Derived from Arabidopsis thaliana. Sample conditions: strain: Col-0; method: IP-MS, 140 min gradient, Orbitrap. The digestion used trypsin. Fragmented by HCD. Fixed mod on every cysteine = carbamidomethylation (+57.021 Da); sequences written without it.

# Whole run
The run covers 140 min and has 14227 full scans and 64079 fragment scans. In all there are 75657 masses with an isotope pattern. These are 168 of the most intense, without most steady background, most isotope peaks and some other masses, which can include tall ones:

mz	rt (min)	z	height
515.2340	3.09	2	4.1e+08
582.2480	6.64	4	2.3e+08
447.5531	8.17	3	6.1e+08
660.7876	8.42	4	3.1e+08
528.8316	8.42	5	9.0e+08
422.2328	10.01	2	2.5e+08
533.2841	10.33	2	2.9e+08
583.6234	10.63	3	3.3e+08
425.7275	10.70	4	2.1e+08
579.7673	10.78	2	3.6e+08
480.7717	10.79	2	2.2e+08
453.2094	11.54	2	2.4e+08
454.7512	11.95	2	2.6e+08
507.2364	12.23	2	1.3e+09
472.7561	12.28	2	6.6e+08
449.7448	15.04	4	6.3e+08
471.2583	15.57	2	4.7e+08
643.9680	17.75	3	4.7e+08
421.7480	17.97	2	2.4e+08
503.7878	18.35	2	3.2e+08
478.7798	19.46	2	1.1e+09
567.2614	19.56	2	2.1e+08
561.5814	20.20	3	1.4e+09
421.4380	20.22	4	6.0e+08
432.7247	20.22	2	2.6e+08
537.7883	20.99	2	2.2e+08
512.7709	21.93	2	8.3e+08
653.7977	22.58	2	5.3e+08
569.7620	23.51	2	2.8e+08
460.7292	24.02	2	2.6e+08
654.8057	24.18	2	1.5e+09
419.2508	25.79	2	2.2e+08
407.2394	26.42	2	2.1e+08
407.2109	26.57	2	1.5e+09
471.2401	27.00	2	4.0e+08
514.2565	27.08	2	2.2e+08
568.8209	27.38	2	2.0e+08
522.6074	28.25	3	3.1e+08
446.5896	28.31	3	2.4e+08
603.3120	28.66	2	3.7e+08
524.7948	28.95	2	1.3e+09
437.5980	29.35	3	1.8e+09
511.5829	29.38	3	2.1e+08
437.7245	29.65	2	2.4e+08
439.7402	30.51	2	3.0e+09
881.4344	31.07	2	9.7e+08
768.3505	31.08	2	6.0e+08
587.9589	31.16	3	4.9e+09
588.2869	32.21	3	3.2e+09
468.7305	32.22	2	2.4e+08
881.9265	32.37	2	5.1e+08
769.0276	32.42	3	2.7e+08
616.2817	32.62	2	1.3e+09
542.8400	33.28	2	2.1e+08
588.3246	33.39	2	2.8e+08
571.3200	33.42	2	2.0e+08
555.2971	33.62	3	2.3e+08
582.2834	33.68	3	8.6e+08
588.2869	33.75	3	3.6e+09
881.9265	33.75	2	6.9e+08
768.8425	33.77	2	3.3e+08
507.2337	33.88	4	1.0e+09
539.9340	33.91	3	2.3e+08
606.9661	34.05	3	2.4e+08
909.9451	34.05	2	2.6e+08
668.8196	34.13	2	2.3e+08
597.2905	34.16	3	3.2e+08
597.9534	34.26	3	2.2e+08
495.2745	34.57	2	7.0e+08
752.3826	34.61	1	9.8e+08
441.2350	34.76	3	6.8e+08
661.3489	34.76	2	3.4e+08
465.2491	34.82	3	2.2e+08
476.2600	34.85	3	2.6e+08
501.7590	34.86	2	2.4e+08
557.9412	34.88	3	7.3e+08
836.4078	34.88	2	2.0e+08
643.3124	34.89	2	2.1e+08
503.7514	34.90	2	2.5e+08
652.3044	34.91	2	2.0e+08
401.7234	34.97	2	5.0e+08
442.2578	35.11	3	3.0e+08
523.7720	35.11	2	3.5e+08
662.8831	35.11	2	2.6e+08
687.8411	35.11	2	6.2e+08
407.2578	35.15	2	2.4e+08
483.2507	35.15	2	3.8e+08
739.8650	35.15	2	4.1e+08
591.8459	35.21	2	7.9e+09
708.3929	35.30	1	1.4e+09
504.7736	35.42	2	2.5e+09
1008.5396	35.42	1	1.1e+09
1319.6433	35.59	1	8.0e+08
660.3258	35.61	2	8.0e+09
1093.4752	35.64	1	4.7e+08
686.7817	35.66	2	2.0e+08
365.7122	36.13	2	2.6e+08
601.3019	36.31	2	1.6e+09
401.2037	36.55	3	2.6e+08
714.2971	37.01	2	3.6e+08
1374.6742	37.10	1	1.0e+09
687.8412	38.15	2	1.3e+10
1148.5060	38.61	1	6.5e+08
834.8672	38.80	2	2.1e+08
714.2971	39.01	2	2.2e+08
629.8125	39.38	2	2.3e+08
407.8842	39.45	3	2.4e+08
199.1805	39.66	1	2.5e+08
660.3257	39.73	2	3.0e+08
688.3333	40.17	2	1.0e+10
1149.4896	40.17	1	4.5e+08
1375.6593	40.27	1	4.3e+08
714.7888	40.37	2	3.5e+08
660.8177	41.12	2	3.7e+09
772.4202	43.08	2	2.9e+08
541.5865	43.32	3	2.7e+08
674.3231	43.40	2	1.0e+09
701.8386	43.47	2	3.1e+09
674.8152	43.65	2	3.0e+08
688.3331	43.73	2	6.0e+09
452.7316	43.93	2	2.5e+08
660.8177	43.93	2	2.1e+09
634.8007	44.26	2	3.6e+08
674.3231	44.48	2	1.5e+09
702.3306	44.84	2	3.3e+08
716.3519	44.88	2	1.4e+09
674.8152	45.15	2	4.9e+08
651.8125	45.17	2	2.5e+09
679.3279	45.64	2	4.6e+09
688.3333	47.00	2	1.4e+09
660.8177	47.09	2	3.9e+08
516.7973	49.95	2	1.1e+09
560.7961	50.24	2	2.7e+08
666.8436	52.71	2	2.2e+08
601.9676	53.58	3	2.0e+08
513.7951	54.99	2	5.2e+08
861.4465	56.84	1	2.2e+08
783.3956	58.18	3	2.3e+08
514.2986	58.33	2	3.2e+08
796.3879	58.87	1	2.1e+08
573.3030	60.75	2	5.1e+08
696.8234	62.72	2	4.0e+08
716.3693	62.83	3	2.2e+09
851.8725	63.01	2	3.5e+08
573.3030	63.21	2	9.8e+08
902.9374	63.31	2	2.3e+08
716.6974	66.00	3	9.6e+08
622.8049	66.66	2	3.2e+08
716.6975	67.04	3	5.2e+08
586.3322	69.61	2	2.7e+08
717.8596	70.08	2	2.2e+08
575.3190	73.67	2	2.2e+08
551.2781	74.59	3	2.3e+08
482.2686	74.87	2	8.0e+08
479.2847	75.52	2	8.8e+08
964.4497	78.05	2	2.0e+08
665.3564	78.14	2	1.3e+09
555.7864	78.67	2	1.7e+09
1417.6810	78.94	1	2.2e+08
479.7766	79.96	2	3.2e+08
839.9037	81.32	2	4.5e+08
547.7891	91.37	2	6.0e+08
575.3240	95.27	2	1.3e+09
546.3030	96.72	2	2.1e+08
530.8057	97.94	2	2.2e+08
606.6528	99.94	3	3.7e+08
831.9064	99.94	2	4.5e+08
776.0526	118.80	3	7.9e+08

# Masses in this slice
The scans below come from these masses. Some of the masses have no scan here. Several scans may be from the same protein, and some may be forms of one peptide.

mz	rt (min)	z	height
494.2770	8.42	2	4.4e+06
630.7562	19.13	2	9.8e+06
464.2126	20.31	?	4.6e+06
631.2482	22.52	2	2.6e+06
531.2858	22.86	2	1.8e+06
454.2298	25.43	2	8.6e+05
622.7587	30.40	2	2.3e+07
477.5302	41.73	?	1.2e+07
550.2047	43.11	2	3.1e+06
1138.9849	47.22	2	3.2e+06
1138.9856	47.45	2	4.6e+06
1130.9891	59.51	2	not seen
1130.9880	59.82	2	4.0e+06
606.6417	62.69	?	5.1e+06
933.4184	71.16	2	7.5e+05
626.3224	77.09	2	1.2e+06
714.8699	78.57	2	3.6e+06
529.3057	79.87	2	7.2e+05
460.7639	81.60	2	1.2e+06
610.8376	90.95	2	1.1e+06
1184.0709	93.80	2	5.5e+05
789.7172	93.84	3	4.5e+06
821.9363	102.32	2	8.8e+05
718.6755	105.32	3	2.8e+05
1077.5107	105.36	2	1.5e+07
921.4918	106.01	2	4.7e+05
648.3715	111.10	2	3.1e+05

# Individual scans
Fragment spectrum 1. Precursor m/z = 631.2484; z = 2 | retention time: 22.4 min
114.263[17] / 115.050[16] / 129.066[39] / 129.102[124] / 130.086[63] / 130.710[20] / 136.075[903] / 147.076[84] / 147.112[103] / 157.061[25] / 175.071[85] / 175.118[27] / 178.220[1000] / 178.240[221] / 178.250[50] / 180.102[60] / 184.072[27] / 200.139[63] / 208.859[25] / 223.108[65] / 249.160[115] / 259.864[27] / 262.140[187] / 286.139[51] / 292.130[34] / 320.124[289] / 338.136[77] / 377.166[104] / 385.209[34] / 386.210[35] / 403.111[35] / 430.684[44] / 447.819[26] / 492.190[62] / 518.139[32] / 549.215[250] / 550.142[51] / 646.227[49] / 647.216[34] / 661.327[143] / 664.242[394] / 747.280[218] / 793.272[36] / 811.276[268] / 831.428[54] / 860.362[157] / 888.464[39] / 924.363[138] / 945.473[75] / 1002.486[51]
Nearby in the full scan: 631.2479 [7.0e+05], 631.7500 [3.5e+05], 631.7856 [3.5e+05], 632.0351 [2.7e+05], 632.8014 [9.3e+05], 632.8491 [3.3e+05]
Peak labels: 147.112 (y1 +K), 262.140 (y2 +D), 377.166 (y3 +D), 492.190 (y4 +D), 549.215 (y5 +G), 664.242 (y6 +N(+0.98)), 811.276 (y7 +M(+15.99)), 924.363 (y8 +L), 175.071 (b2 +SS), 338.136 (b3 +Y), 129.102 (y1-18), 130.086 (y1-17), 646.227 (y6-18), 647.216 (y6-17), 747.280 (y7-64), 793.272 (y7-18), 860.362 (y8-64), 157.061 (b2-18), 320.124 (b3-18), 147.076 (a2), 403.111 (int(N(+0.98)GDD)), 136.075 (imm Y)
ID: SSYLM(+15.99)N(+0.98)GDDDK
How sure: 0.99
Source protein: rRNA biogenesis protein RRP5 (RRP5, F4J8K6)

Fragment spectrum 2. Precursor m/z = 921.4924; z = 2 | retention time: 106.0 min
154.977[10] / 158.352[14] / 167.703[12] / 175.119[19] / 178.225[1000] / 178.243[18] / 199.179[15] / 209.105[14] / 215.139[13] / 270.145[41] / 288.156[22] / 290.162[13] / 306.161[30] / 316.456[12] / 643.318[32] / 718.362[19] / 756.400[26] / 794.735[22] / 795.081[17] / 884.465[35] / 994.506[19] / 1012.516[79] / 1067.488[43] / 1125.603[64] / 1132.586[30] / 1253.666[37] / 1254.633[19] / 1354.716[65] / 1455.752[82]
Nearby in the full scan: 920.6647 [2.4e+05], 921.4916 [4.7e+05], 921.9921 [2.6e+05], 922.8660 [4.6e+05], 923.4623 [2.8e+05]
Peak labels: 175.119 (y1 +R), 643.318 (y5), 756.400 (y6 +L), 884.465 (y7 +Q), 1012.516 (y8 +Q), 1125.603 (y9 +I), 1253.666 (y10 +Q), 1354.716 (y11 +T), 1455.752 (y12 +T), 288.156 (b3 +SSI), 994.506 (y8-18), 270.145 (b3-18)
ID: SSIVTTQIQQLGTFYR
How sure: 0.99
Source protein: Peptide methionine sulfoxide reductase A5 (MSRA5, Q9SL43)

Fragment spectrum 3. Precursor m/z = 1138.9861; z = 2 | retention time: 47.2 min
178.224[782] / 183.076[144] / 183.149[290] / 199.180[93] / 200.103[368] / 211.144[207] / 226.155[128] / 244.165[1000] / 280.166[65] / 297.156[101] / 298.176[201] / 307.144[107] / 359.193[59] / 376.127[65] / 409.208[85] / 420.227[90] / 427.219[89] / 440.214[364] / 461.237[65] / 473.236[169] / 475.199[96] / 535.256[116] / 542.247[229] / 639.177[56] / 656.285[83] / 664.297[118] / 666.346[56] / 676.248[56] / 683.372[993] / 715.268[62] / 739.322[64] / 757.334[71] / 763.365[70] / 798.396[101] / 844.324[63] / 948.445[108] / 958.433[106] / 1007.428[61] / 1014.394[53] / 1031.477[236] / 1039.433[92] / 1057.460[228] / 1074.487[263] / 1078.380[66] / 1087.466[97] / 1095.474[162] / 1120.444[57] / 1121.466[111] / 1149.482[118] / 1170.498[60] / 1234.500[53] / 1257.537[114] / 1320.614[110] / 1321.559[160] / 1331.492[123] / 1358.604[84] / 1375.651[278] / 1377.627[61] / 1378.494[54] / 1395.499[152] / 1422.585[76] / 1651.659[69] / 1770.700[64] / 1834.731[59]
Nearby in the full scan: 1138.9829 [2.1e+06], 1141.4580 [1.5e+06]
Peak labels: 244.165 (y2 +PK), 359.193 (y3 +D), 473.236 (y4 +N), 683.372 (y6 +PI), 798.396 (y7 +D), 958.433 (y8 +C), 1087.466 (y9 +E), 1234.500 (y10 +M(+15.99)), 1422.585 (y12 +TS), 1651.659 (y14 +DN), 1039.433 (y18^2), 200.103 (b2 +AQ), 297.156 (b3 +P), 226.155 (y2-18), 666.346 (y6-17), 1257.537 (y11-64), 183.076 (b2-17), 280.166 (int(PLS-18)), 298.176 (int(PLS)), 427.219 (int(PLSE)), 440.214 (int(DPIN)), 542.247 (int(PLSED)), 656.285 (int(PLSEDN))
ID: AQPLSEDNTSM(+15.99)ECDPINDPK
How sure: 0.99
Source protein: rRNA biogenesis protein RRP5 (RRP5, F4J8K6)

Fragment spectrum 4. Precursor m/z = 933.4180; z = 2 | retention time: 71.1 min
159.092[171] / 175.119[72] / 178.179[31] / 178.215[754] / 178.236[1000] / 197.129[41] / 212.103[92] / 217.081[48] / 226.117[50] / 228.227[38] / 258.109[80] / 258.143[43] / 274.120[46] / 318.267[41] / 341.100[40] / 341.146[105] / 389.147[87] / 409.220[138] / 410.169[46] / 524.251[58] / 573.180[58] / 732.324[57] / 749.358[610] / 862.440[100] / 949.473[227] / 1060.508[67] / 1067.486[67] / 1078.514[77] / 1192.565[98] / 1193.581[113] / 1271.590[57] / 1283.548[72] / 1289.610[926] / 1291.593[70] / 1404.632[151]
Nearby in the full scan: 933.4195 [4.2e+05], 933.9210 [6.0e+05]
Peak labels: 175.119 (y1 +R), 409.220 (y3 +YA), 524.251 (y4 +D), 749.358 (y6 +PQ), 862.440 (y7 +L), 949.473 (y8 +S), 1078.514 (y9 +E), 1192.565 (y10 +N), 1289.610 (y11 +P), 1404.632 (y12 +D), 732.324 (y6-17), 1060.508 (y9-18), 1271.590 (y11-18), 258.109 (b3-18), 212.103 (int(PN)), 217.081 (int(ES)), 226.117 (int(PQ)), 274.120 (int(SW)), 341.146 (int(PNE)), 389.147 (int(SWD)), 159.092 (imm W)
ID: TSSWDPNESLPQDYAR
How sure: 0.99
Source protein: F7F22.4 (Q9SHN6)

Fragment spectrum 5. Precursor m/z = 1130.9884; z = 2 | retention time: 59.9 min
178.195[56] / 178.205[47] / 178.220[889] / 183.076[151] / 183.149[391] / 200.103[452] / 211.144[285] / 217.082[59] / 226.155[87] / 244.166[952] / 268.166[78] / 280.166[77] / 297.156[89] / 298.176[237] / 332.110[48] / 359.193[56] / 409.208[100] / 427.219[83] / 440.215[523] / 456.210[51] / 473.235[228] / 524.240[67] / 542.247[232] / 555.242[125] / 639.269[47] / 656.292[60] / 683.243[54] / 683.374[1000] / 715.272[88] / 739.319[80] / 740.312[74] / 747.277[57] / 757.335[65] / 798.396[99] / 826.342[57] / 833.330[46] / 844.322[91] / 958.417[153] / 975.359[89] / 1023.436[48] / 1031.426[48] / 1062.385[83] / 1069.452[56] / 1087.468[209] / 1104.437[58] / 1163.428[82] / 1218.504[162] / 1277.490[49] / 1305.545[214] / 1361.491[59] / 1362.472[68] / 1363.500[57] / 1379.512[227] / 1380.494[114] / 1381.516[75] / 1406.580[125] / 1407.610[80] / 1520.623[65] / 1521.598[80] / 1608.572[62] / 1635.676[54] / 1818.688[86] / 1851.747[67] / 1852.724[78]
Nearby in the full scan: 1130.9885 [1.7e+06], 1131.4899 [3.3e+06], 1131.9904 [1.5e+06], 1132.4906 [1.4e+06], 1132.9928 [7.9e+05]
Relative to scan 3, this peptide measures about 16.00 Da lighter. The peaks in common include scan 3's b3, y2, y3, y4, y6, y7, y8 and y9. Shifted by that mass, divided by the ion's charge: that scan's y10 to 1218.504, y12 to 1406.580, y14 to 1635.676, y18^2 to 1031.426.
Peak labels: 244.166 (y2 +PK), 359.193 (y3 +D), 473.235 (y4 +N), 683.374 (y6 +PI), 798.396 (y7 +D), 958.417 (y8 +C), 1087.468 (y9 +E), 1218.504 (y10 +M), 1305.545 (y11 +S), 1406.580 (y12 +T), 1520.623 (y13 +N), 1635.676 (y14 +D), 1851.747 (y16 +SE), 1031.426 (y18^2 +PL), 200.103 (b2 +AQ), 297.156 (b3 +P), 226.155 (y2-18), 456.210 (y4-17), 1069.452 (y9-18), 183.076 (b2-17), 183.149 (int(PL-28)), 211.144 (int(PL)), 217.082 (int(SE)), 280.166 (int(PLS-18)), 298.176 (int(PLS)), 332.110 (int(SED)), 427.219 (int(PLSE)), 440.215 (int(DPIN)), 542.247 (int(PLSED)), 656.292 (int(PLSEDN))
ID: AQPLSEDNTSMECDPINDPK
How sure: 0.99
Source protein: rRNA biogenesis protein RRP5 (RRP5, F4J8K6)

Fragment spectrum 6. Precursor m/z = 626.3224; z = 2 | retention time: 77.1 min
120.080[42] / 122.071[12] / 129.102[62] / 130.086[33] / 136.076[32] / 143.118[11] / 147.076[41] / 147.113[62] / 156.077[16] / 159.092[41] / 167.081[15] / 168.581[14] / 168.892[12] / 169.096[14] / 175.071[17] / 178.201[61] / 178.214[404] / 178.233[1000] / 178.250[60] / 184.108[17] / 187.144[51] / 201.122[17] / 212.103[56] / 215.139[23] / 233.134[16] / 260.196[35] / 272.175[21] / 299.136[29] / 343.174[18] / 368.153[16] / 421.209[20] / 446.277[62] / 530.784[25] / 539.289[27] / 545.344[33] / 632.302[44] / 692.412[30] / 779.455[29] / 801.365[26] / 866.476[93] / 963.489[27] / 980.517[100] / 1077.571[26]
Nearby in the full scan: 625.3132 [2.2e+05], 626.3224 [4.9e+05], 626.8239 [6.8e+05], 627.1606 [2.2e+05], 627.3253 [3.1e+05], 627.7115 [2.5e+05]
Peak labels: 147.113 (y1 +K), 260.196 (y2 +I), 446.277 (y3 +W), 545.344 (y4 +V), 692.412 (y5 +F), 866.476 (y7 +SS), 980.517 (y8 +N), 1077.571 (y9 +P), 539.289 (y9^2), 175.071 (b2 +SS), 129.102 (y1-18), 130.086 (y1-17), 963.489 (y8-17), 368.153 (b4-18), 147.076 (a2), 299.136 (int(SPN)), 421.209 (int(SSFV)), 632.302 (int(PNSSFV)), 120.080 (imm F), 159.092 (imm W)
ID: SSPNSSFVWIK
How sure: 0.99
Source protein: rRNA biogenesis protein RRP5 (RRP5, F4J8K6)

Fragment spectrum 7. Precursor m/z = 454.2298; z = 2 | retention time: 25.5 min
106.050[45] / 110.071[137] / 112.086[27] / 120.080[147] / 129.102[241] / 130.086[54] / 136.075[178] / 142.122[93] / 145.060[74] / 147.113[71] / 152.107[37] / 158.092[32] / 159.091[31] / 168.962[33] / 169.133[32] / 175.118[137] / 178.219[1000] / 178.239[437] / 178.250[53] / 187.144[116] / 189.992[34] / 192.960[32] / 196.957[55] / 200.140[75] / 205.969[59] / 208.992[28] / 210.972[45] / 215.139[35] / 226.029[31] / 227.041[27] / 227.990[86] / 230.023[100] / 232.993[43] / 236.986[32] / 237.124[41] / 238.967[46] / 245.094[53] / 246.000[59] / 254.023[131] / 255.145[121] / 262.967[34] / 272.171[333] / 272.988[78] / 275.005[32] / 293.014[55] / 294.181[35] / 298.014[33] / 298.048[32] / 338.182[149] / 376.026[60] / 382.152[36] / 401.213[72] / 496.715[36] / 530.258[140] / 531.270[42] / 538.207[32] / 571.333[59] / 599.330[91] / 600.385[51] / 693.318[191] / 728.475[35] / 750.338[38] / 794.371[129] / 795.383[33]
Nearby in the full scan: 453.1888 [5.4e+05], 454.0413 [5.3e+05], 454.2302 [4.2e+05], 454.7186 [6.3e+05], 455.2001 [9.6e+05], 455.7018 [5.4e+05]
Peak labels: 175.118 (y1 +R), 272.171 (y2 +P), 401.213 (y3 +E), 530.258 (y4 +E), 693.318 (y5 +Y), 794.371 (y6 +T), 215.139 (b2 +LT), 158.092 (y1-17), 255.145 (y2-17), 187.144 (a2), 112.086 (imm R-17), 136.075 (imm Y)
ID: LTYEEPR
How sure: 0.99
Source protein: Protein METHYLENE BLUE SENSITIVITY 2 (MBS2, Q9FFD8)

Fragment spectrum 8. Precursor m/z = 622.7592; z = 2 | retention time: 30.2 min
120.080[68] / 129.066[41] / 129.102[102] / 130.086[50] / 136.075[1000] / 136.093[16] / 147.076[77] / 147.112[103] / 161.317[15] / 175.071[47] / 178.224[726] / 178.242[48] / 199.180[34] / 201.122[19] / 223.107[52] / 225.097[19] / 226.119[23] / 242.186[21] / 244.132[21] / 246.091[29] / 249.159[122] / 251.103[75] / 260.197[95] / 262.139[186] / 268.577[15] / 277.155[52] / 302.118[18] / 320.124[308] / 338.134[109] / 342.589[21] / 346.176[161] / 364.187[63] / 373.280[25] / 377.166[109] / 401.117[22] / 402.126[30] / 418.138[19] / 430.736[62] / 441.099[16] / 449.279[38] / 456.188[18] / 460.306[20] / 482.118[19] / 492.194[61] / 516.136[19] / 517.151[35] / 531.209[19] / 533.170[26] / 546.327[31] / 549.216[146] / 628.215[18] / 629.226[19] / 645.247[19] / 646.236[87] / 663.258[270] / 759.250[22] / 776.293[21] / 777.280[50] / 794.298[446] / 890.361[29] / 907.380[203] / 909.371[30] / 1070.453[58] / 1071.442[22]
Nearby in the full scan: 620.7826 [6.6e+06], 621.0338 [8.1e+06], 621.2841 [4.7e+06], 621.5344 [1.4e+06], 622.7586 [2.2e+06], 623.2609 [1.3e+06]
Against scan 1, the neutral mass is about 16.98 Da lighter. Shared peaks include scan 1's b2, b3, y1, y2, y3, y4 and y5. Moved by the same mass: scan 1's y7 to 794.298, y8 to 907.380.
Peak labels: 147.112 (y1 +K), 262.139 (y2 +D), 377.166 (y3 +D), 492.194 (y4 +D), 549.216 (y5 +G), 663.258 (y6 +N), 794.298 (y7 +M), 907.380 (y8 +L), 1070.453 (y9 +Y), 175.071 (b2 +SS), 338.134 (b3 +Y), 129.102 (y1-18), 130.086 (y1-17), 244.132 (y2-18), 531.209 (y5-18), 645.247 (y6-18), 646.236 (y6-17), 776.293 (y7-18), 777.280 (y7-17), 890.361 (y8-17), 320.124 (b3-18), 147.076 (a2), 223.107 (int(SY-28)), 246.091 (int(MN)), 249.159 (int(YL-28)), 251.103 (int(SY)), 277.155 (int(YL)), 346.176 (int(SYL-18)), 364.187 (int(SYL)), 402.126 (int(NGDD)), 418.138 (int(MNGD)), 136.075 (imm Y)
ID: SSYLMNGDDDK
How sure: 0.99
Source protein: rRNA biogenesis protein RRP5 (RRP5, F4J8K6)

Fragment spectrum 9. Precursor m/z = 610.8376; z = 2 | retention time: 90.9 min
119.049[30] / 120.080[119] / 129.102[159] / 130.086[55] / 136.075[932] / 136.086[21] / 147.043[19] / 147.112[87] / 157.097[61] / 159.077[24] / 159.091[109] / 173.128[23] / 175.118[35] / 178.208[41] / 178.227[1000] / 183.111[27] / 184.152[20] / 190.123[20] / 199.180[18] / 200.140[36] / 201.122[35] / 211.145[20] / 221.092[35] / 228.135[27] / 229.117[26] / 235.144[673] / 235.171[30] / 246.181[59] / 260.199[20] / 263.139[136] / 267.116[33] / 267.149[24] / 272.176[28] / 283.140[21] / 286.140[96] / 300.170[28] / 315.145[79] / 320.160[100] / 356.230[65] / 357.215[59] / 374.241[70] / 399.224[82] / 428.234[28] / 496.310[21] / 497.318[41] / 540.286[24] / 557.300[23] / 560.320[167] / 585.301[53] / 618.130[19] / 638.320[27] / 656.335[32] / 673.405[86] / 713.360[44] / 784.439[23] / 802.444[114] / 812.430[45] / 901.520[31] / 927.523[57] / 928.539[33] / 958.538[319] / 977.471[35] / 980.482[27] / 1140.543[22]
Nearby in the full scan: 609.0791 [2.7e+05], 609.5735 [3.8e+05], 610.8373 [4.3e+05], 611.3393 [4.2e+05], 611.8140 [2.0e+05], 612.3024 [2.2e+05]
Peak labels: 147.112 (y1 +K), 246.181 (y2 +V), 374.241 (y3 +Q), 560.320 (y4 +W), 673.405 (y5 +L), 802.444 (y6 +E), 901.520 (y7 +V), 958.538 (y8 +G), 263.139 (b2 +YV), 320.160 (b3 +G), 129.102 (y1-18), 130.086 (y1-17), 356.230 (y3-18), 357.215 (y3-17), 784.439 (y6-18), 235.144 (a2), 157.097 (int(VG)), 200.140 (int(QV-28)), 201.122 (int(VE-28)), 228.135 (int(QV)), 229.117 (int(VE)), 272.176 (int(LW-28)), 286.140 (int(GVE)), 300.170 (int(LW)), 315.145 (int(WQ)), 399.224 (int(GVEL)), 136.075 (imm Y), 159.091 (imm W)
ID: YVGVELWQVK
How sure: 0.99
Source protein: Calreticulin-1 (CRT1, O04151)

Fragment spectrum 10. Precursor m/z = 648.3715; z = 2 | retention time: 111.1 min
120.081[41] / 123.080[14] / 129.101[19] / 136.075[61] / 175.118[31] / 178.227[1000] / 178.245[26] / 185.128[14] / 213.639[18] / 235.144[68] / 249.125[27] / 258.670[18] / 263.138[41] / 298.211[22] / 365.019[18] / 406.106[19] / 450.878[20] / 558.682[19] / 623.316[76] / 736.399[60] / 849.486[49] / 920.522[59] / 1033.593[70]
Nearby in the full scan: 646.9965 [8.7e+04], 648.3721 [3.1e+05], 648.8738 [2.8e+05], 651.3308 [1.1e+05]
Peak labels: 175.118 (y1 +R), 623.316 (y5), 736.399 (y6 +L), 849.486 (y7 +L), 920.522 (y8 +A), 1033.593 (y9 +L), 263.138 (b2 +VY), 235.144 (a2), 298.211 (int(LAL)), 136.075 (imm Y)
ID: VYLALLGVYER
How sure: 0.99
Source protein: rRNA biogenesis protein RRP5 (RRP5, F4J8K6)

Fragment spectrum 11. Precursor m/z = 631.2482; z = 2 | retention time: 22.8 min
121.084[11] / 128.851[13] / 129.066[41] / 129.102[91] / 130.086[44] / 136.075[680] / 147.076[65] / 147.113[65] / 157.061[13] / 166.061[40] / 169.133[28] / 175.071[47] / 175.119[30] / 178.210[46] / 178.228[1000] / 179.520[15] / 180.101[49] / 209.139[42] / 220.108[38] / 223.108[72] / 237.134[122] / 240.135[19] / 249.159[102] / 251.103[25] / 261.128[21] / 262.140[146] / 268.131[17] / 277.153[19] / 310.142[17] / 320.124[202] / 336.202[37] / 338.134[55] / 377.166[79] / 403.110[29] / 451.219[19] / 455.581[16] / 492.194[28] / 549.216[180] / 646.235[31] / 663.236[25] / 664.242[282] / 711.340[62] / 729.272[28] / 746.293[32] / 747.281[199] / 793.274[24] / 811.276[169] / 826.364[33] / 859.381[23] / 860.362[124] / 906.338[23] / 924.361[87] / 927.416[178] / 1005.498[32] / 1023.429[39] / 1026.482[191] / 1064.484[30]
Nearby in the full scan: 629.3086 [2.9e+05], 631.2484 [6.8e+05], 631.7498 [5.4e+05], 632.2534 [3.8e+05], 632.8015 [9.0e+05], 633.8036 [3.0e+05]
Same precursor as scan 1 and at about the same time. Recurring here: scan 1's y1, y2, y3, y4, y5, y6, y7 and y8.
Peak labels: 147.113 (y1 +K), 262.140 (y2 +D), 377.166 (y3 +D), 492.194 (y4 +D), 549.216 (y5 +G), 664.242 (y6 +N(+0.98)), 811.276 (y7 +M(+15.99)), 924.361 (y8 +L), 175.071 (b2 +SS), 338.134 (b3 +Y), 451.219 (b4 +L), 129.102 (y1-18), 130.086 (y1-17), 646.235 (y6-18), 747.281 (y7-64), 860.362 (y8-64), 1023.429 (y9-64), 157.061 (b2-18), 320.124 (b3-18), 147.076 (a2), 310.142 (a3), 223.108 (int(SY-28)), 249.159 (int(YL-28)), 251.103 (int(SY)), 261.128 (int(LM(+15.99))), 277.153 (int(YL)), 403.110 (int(N(+0.98)GDD)), 136.075 (imm Y)
ID: SSYLM(+15.99)N(+0.98)GDDDK
How sure: 0.99
Source protein: rRNA biogenesis protein RRP5 (RRP5, F4J8K6)

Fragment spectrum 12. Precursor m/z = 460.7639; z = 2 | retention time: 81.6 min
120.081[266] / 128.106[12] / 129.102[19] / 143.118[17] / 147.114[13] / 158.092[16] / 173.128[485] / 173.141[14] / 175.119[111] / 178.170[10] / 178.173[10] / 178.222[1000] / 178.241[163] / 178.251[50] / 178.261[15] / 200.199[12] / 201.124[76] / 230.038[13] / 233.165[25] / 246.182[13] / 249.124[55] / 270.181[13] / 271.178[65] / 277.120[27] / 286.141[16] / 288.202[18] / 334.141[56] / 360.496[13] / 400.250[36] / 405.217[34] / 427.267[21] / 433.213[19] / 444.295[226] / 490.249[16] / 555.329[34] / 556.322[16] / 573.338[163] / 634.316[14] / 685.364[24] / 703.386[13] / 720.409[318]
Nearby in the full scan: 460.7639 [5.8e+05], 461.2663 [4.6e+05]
Peak labels: 175.119 (y1 +R), 288.202 (y2 +L), 444.295 (y4 +GV), 573.338 (y5 +E), 720.409 (y6 +F), 201.124 (b2 +SL), 158.092 (y1-17), 271.178 (y2-17), 427.267 (y4-17), 555.329 (y5-18), 703.386 (y6-17), 173.128 (a2), 249.124 (int(FE-28)), 270.181 (int(GVL)), 277.120 (int(FE)), 286.141 (int(EGV)), 334.141 (int(FEG)), 120.081 (imm F)
ID: SLFEGVLR
How sure: 0.98
Source protein: rRNA biogenesis protein RRP5 (RRP5, F4J8K6)

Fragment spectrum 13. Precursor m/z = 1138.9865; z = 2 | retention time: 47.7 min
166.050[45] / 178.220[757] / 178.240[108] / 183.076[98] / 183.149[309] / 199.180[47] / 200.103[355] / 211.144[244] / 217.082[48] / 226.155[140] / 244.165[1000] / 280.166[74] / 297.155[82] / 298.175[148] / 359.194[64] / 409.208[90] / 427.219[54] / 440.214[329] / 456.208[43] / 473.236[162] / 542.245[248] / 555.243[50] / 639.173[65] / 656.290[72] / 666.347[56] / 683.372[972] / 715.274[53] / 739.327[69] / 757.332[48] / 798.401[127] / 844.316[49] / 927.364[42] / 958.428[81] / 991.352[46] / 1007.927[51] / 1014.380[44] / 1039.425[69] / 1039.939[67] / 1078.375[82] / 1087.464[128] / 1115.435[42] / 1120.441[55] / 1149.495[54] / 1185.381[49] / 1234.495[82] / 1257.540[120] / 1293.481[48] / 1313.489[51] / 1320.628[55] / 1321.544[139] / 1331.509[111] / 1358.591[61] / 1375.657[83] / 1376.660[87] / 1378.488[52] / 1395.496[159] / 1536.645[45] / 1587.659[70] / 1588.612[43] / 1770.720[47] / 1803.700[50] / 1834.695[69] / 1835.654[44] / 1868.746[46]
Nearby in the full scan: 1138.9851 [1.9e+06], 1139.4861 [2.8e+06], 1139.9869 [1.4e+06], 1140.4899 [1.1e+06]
The same precursor as scan 3 and at about the same time. The peaks in common include that scan's y3, y4, y6, y7, y8, y9, y10 and y18^2.
Peak labels: 244.165 (y2 +PK), 359.194 (y3 +D), 473.236 (y4 +N), 683.372 (y6 +PI), 798.401 (y7 +D), 958.428 (y8 +C), 1087.464 (y9 +E), 1234.495 (y10 +M(+15.99)), 1321.544 (y11 +S), 1536.645 (y13 +NT), 1039.425 (y18^2), 200.103 (b2 +AQ), 297.155 (b3 +P), 226.155 (y2-18), 456.208 (y4-17), 666.347 (y6-17), 1257.540 (y11-64), 1358.591 (y12-64), 1587.659 (y14-64), 183.076 (b2-17), 183.149 (int(PL-28)), 211.144 (int(PL)), 217.082 (int(SE)), 280.166 (int(PLS-18)), 298.175 (int(PLS)), 427.219 (int(PLSE)), 440.214 (int(DPIN)), 542.245 (int(PLSED)), 656.290 (int(PLSEDN))
ID: AQPLSEDNTSM(+15.99)ECDPINDPK
How sure: 0.99
Source protein: rRNA biogenesis protein RRP5 (RRP5, F4J8K6)

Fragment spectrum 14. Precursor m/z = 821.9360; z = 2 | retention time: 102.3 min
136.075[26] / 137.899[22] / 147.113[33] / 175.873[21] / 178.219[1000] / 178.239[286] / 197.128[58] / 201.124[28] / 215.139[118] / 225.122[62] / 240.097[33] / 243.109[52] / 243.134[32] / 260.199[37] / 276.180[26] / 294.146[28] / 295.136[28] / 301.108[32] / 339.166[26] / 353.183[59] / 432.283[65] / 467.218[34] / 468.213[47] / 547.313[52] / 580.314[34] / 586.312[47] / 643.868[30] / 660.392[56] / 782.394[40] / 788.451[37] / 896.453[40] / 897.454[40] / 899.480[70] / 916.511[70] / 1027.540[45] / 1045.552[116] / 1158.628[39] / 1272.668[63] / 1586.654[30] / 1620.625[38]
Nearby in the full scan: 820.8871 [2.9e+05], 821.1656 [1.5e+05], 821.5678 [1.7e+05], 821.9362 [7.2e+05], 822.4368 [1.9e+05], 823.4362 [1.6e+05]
Peak labels: 147.113 (y1 +K), 260.199 (y2 +L), 432.283 (y4 +TA), 547.313 (y5 +D), 660.392 (y6 +L), 788.451 (y7 +Q), 916.511 (y8 +Q), 1045.552 (y9 +E), 1158.628 (y10 +L), 1272.668 (y11 +N), 243.134 (b2 +EL), 899.480 (y8-17), 1027.540 (y9-18), 225.122 (b2-18), 353.183 (b3-18), 468.213 (b4-17), 580.314 (b5-18), 215.139 (a2)
ID: ELQNLEQQLDTALK
How sure: 0.99
Source protein: Floral homeotic protein APETALA 1 (AP1, P35631)

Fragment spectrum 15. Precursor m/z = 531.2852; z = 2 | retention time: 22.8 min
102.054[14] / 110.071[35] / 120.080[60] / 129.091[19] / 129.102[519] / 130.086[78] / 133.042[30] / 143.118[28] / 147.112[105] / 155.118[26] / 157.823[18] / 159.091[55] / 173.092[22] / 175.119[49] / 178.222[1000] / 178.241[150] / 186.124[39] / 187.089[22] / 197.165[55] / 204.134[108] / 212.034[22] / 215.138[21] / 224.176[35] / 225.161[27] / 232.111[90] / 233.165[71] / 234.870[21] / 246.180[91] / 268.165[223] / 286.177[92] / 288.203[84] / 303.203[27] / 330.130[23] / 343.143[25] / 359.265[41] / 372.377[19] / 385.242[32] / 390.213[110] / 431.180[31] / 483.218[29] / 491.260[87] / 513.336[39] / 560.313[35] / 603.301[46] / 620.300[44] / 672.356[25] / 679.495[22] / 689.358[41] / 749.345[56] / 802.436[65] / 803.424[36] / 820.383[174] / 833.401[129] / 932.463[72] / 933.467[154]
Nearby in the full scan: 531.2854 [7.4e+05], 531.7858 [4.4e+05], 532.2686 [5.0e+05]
Peak labels: 147.112 (y1 +K), 204.134 (y2 +G), 390.213 (y3 +W), 491.260 (y4 +T), 620.300 (y5 +E), 749.345 (y6 +E), 820.383 (y7 +A), 933.467 (y8 +L), 672.356 (b6), 129.102 (y1-18), 130.086 (y1-17), 186.124 (y2-18), 224.176 (b2-18), 225.161 (b2-17), 330.130 (int(AEE)), 102.054 (imm E), 159.091 (imm W)
ID: KLAEETWGK
How sure: 0.99
Source protein: Calreticulin-1 (CRT1, O04151)

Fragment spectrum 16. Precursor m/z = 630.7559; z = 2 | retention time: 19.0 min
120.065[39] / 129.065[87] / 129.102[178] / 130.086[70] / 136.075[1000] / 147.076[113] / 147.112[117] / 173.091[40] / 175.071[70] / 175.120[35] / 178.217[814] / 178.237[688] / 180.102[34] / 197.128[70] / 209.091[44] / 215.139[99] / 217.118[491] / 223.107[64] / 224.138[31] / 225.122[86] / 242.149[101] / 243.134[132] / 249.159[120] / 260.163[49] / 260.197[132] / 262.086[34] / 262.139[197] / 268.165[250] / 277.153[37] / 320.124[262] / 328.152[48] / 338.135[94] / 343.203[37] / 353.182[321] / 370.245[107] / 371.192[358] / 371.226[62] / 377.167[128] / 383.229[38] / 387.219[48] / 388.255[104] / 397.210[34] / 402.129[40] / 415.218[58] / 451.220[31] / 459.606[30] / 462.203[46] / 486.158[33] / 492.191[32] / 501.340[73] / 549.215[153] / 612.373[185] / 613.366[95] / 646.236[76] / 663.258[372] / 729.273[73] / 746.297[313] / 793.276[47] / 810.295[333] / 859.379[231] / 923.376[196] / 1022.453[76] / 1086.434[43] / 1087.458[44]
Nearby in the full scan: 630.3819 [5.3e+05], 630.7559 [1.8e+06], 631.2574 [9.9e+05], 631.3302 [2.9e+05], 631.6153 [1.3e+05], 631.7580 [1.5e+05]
Against scan 11, the neutral mass is about 0.98 Da lighter. The peaks in common include scan 11's b2, b3, b4, y1, y2, y3, y4 and y5. Shifted by that mass: that scan's y6 to 663.258, y7 to 810.295, y8 to 923.376.
Peak labels: 147.112 (y1 +K), 262.139 (y2 +D), 377.167 (y3 +D), 492.191 (y4 +D), 549.215 (y5 +G), 663.258 (y6 +N), 810.295 (y7 +M(+15.99)), 923.376 (y8 +L), 1086.434 (y9 +Y), 175.071 (b2 +SS), 338.135 (b3 +Y), 451.220 (b4 +L), 129.102 (y1-18), 130.086 (y1-17), 646.236 (y6-17), 746.297 (y7-64), 859.379 (y8-64), 320.124 (b3-18), 147.076 (a2), 136.075 (imm Y)
ID: SSYLM(+15.99)NGDDDK
How sure: 0.99
Source protein: rRNA biogenesis protein RRP5 (RRP5, F4J8K6)

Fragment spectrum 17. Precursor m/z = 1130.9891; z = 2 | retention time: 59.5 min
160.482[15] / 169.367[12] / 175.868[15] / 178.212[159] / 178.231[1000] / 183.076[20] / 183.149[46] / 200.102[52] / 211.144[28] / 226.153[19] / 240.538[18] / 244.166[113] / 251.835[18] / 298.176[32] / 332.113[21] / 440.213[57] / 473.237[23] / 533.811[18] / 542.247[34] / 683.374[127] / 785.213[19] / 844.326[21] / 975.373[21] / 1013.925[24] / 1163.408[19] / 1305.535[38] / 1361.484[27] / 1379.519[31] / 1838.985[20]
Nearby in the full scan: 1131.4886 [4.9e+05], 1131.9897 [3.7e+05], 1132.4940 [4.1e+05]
The same precursor as scan 5 and at about the same time. Recurring here: scan 5's b2, y2, y4, y6 and y11.
Peak labels: 244.166 (y2 +PK), 473.237 (y4 +ND), 683.374 (y6 +PI), 1305.535 (y11), 200.102 (b2 +AQ), 226.153 (y2-18), 183.076 (b2-17)
ID: AQPLSEDNTSMECDPINDPK
How sure: 0.90
Source protein: rRNA biogenesis protein RRP5 (RRP5, F4J8K6)

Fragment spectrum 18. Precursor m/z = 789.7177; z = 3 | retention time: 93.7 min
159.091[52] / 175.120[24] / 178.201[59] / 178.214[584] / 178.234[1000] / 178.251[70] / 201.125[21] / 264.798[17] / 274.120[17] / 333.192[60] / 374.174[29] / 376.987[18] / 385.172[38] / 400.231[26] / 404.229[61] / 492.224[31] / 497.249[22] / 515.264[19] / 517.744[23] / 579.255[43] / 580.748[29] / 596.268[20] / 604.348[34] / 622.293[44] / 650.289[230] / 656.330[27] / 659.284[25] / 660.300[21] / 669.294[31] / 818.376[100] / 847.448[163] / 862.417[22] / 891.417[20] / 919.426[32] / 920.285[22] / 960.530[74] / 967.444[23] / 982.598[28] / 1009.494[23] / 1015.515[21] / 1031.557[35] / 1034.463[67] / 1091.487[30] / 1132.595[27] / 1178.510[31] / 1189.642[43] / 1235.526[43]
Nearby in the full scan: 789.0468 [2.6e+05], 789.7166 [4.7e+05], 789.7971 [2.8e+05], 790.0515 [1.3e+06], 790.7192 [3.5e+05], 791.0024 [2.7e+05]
Peak labels: 333.192 (y2 +WK), 404.229 (y3 +A), 604.348 (y5 +TV), 847.448 (y7 +GW), 960.530 (y8 +L), 1031.557 (y9 +A), 1132.595 (y10 +T), 1189.642 (y11 +G), 492.224 (b4), 579.255 (b5 +S), 650.289 (b6 +A), 374.174 (b7^2 +P), 818.376 (b8 +A), 919.426 (b9 +T), 1034.463 (b10 +D), 1091.487 (b11 +G), 1178.510 (b12 +S), 1235.526 (b13 +G), 580.748 (b12-18^2), 622.293 (a6), 385.172 (int(PATD)), 159.091 (imm W)
ID: GRYDSAPATDGSGTALGWTVAWK
How sure: 0.99
Source protein: Streptavidin (P22629, Streptomyces avidinii), a common contaminant

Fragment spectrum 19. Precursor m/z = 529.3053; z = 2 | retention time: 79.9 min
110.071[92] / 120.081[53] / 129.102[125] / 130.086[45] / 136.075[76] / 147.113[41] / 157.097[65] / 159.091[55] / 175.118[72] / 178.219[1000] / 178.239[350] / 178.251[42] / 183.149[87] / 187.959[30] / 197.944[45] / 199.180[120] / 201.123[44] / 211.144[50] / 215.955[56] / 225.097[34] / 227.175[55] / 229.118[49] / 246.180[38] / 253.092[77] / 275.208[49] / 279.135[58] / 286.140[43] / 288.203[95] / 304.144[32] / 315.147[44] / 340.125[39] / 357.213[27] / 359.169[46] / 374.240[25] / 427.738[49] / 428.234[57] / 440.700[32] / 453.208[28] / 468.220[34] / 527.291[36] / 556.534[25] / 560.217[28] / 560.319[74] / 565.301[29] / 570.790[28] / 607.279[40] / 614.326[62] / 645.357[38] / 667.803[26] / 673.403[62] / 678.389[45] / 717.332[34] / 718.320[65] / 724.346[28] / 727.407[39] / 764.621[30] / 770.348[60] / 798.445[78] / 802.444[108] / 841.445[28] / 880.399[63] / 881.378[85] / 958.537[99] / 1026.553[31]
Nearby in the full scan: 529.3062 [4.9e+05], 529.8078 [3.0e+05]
Against scan 9, the neutral mass is about 163.06 Da lighter. Recurring here: scan 9's y1, y2, y3, y4, y5, y6 and y8. Shifted by that mass: that scan's b3 to 157.097 (b2 here).
Peak labels: 147.113 (y1 +K), 246.180 (y2 +V), 374.240 (y3 +Q), 560.319 (y4 +W), 673.403 (y5 +L), 802.444 (y6 +E), 958.537 (y8 +GV), 157.097 (b2 +VG), 130.086 (y1-17), 357.213 (y3-17), 129.102 (a2), 159.091 (imm W)
ID: VGVELWQVK
How sure: 0.99
Source protein: Calreticulin-1 (CRT1, O04151)

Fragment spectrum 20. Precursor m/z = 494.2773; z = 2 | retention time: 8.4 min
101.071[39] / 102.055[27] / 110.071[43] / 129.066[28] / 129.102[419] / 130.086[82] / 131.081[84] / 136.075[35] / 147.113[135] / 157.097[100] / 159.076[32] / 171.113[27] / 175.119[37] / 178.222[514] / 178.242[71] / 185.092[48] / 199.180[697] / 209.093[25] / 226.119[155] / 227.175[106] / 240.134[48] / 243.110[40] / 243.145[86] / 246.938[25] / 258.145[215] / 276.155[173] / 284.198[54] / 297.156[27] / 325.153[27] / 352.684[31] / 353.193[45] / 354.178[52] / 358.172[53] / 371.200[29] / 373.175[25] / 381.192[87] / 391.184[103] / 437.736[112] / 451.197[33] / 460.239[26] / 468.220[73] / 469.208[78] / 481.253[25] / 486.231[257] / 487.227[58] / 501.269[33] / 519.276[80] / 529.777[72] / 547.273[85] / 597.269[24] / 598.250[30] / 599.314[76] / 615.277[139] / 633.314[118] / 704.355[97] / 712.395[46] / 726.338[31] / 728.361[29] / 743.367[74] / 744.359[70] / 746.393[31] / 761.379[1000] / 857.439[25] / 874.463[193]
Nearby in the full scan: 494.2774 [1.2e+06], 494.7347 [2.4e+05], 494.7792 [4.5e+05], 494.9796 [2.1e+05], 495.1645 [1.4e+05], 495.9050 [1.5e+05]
Peak labels: 147.113 (y1 +K), 276.155 (y2 +E), 391.184 (y3 +D), 519.276 (y4 +K), 633.314 (y5 +N), 704.355 (y6 +A), 352.684 (y6^2), 761.379 (y7 +G), 381.192 (y7^2), 874.463 (y8 +L), 437.736 (y8^2), 227.175 (b2 +LL), 284.198 (b3 +G), 712.395 (b7), 129.102 (y1-18), 130.086 (y1-17), 258.145 (y2-18), 373.175 (y3-18), 501.269 (y4-18), 743.367 (y7-18), 744.359 (y7-17), 857.439 (y8-17), 199.180 (a2), 101.071 (int(GA-28)), 129.066 (int(GA)), 171.113 (int(LG)), 243.110 (int(GAN)), 243.145 (int(NK)), 358.172 (int(NKD)), 102.055 (imm E)
ID: LLGANKDEK
How sure: 0.99
Source protein: rRNA biogenesis protein RRP5 (RRP5, F4J8K6)

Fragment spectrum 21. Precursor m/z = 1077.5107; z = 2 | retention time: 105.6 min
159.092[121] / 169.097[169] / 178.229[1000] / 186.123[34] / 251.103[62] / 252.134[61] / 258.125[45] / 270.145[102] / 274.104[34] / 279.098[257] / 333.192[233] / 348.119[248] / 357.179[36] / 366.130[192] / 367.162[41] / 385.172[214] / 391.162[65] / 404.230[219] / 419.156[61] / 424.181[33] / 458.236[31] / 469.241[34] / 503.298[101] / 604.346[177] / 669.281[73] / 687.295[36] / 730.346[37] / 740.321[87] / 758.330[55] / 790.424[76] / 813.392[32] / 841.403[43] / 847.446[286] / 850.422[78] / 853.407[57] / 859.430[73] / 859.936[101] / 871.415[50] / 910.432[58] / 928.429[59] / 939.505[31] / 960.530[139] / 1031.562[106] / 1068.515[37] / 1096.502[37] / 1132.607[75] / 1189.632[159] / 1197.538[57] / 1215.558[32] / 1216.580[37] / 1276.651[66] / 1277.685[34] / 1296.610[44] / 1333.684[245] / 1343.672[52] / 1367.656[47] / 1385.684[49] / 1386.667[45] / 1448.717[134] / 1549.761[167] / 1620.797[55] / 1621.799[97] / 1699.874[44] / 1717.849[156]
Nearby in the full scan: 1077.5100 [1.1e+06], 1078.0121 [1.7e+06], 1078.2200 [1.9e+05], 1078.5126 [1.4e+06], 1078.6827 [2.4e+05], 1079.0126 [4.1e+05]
Compared with scan 18, this peptide measures about 213.12 Da lighter. Recurring here: scan 18's y2, y3, y5, y7, y8, y9, y10 and y11. Moved by the same mass: that scan's b4 to 279.098 (b2 here), b5 to 366.130 (b3 here).
Peak labels: 333.192 (y2 +WK), 404.230 (y3 +A), 503.298 (y4 +V), 604.346 (y5 +T), 790.424 (y6 +W), 847.446 (y7 +G), 960.530 (y8 +L), 1031.562 (y9 +A), 1132.607 (y10 +T), 1189.632 (y11 +G), 1333.684 (y13 +GS), 1448.717 (y14 +D), 1549.761 (y15 +T), 1620.797 (y16 +A), 1717.849 (y17 +P), 859.430 (y17^2), 279.098 (b2 +YD), 366.130 (b3 +S), 850.422 (y17-18^2), 348.119 (b3-18), 419.156 (b4-18), 251.103 (a2), 1068.515 (precursor-18^2), 169.097 (int(AP)), 252.134 (int(PAT-18)), 258.125 (int(AW)), 270.145 (int(PAT)), 274.104 (int(DSA)), 385.172 (int(PATD)), 159.092 (imm W), 859.936 (y17^2+i), 1621.799 (y16+i)
ID: YDSAPATDGSGTALGWTVAWK
How sure: 0.99
Source protein: Streptavidin (P22629, Streptomyces avidinii), a common contaminant

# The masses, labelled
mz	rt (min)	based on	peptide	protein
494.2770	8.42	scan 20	LLGANKDEK	RRP5
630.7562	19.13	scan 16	SSYLM(+15.99)NGDDDK	RRP5
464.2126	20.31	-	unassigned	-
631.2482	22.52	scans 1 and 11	SSYLM(+15.99)N(+0.98)GDDDK	RRP5
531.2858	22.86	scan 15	KLAEETWGK	CRT1
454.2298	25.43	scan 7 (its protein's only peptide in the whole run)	LTYEEPR	MBS2 (rests on one peptide)
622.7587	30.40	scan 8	SSYLMNGDDDK	RRP5
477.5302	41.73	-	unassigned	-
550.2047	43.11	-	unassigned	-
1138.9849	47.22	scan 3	AQPLSEDNTSM(+15.99)ECDPINDPK	RRP5
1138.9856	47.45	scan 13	AQPLSEDNTSM(+15.99)ECDPINDPK	RRP5
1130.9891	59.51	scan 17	AQPLSEDNTSMECDPINDPK	RRP5
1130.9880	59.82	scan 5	AQPLSEDNTSMECDPINDPK	RRP5
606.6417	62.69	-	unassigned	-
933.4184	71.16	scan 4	TSSWDPNESLPQDYAR	F7F22.4 (Q9SHN6)
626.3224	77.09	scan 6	SSPNSSFVWIK	RRP5
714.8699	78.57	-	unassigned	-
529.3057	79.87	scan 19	VGVELWQVK	CRT1
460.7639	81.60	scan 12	SLFEGVLR	RRP5
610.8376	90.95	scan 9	YVGVELWQVK	CRT1
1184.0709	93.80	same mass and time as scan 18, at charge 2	GRYDSAPATDGSGTALGWTVAWK	Streptavidin (P22629) of Streptomyces avidinii, a contaminant
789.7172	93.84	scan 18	GRYDSAPATDGSGTALGWTVAWK	Streptavidin (P22629) of Streptomyces avidinii, a contaminant
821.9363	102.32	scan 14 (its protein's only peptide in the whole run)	ELQNLEQQLDTALK	AP1 (rests on one peptide)
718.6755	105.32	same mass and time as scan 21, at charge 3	YDSAPATDGSGTALGWTVAWK	Streptavidin (P22629) of Streptomyces avidinii, a contaminant
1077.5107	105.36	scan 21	YDSAPATDGSGTALGWTVAWK	Streptavidin (P22629) of Streptomyces avidinii, a contaminant
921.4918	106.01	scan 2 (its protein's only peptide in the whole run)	SSIVTTQIQQLGTFYR	MSRA5 (rests on one peptide)
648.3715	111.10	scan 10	VYLALLGVYER	RRP5

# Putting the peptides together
- Scans 1, 3, 5, 6, 8, 10, 11, 12, 13, 16, 17 and 20: 6 peptides of rRNA biogenesis protein RRP5 (RRP5, F4J8K6). These scans cover residues 1530-1560, 1616-1624, 1666-1676, 1747-1757 and 1835-1842 of its 1920 residues.
- Scans 9, 15 and 19: 3 peptides of Calreticulin-1 (CRT1, O04151). These scans cover residues 317-326 and 345-353 of its 425 residues.
- Scans 18 and 21: 2 peptides of Streptavidin (P22629, Streptomyces avidinii), a common contaminant. These scans cover residues 82-104 of its 183 residues.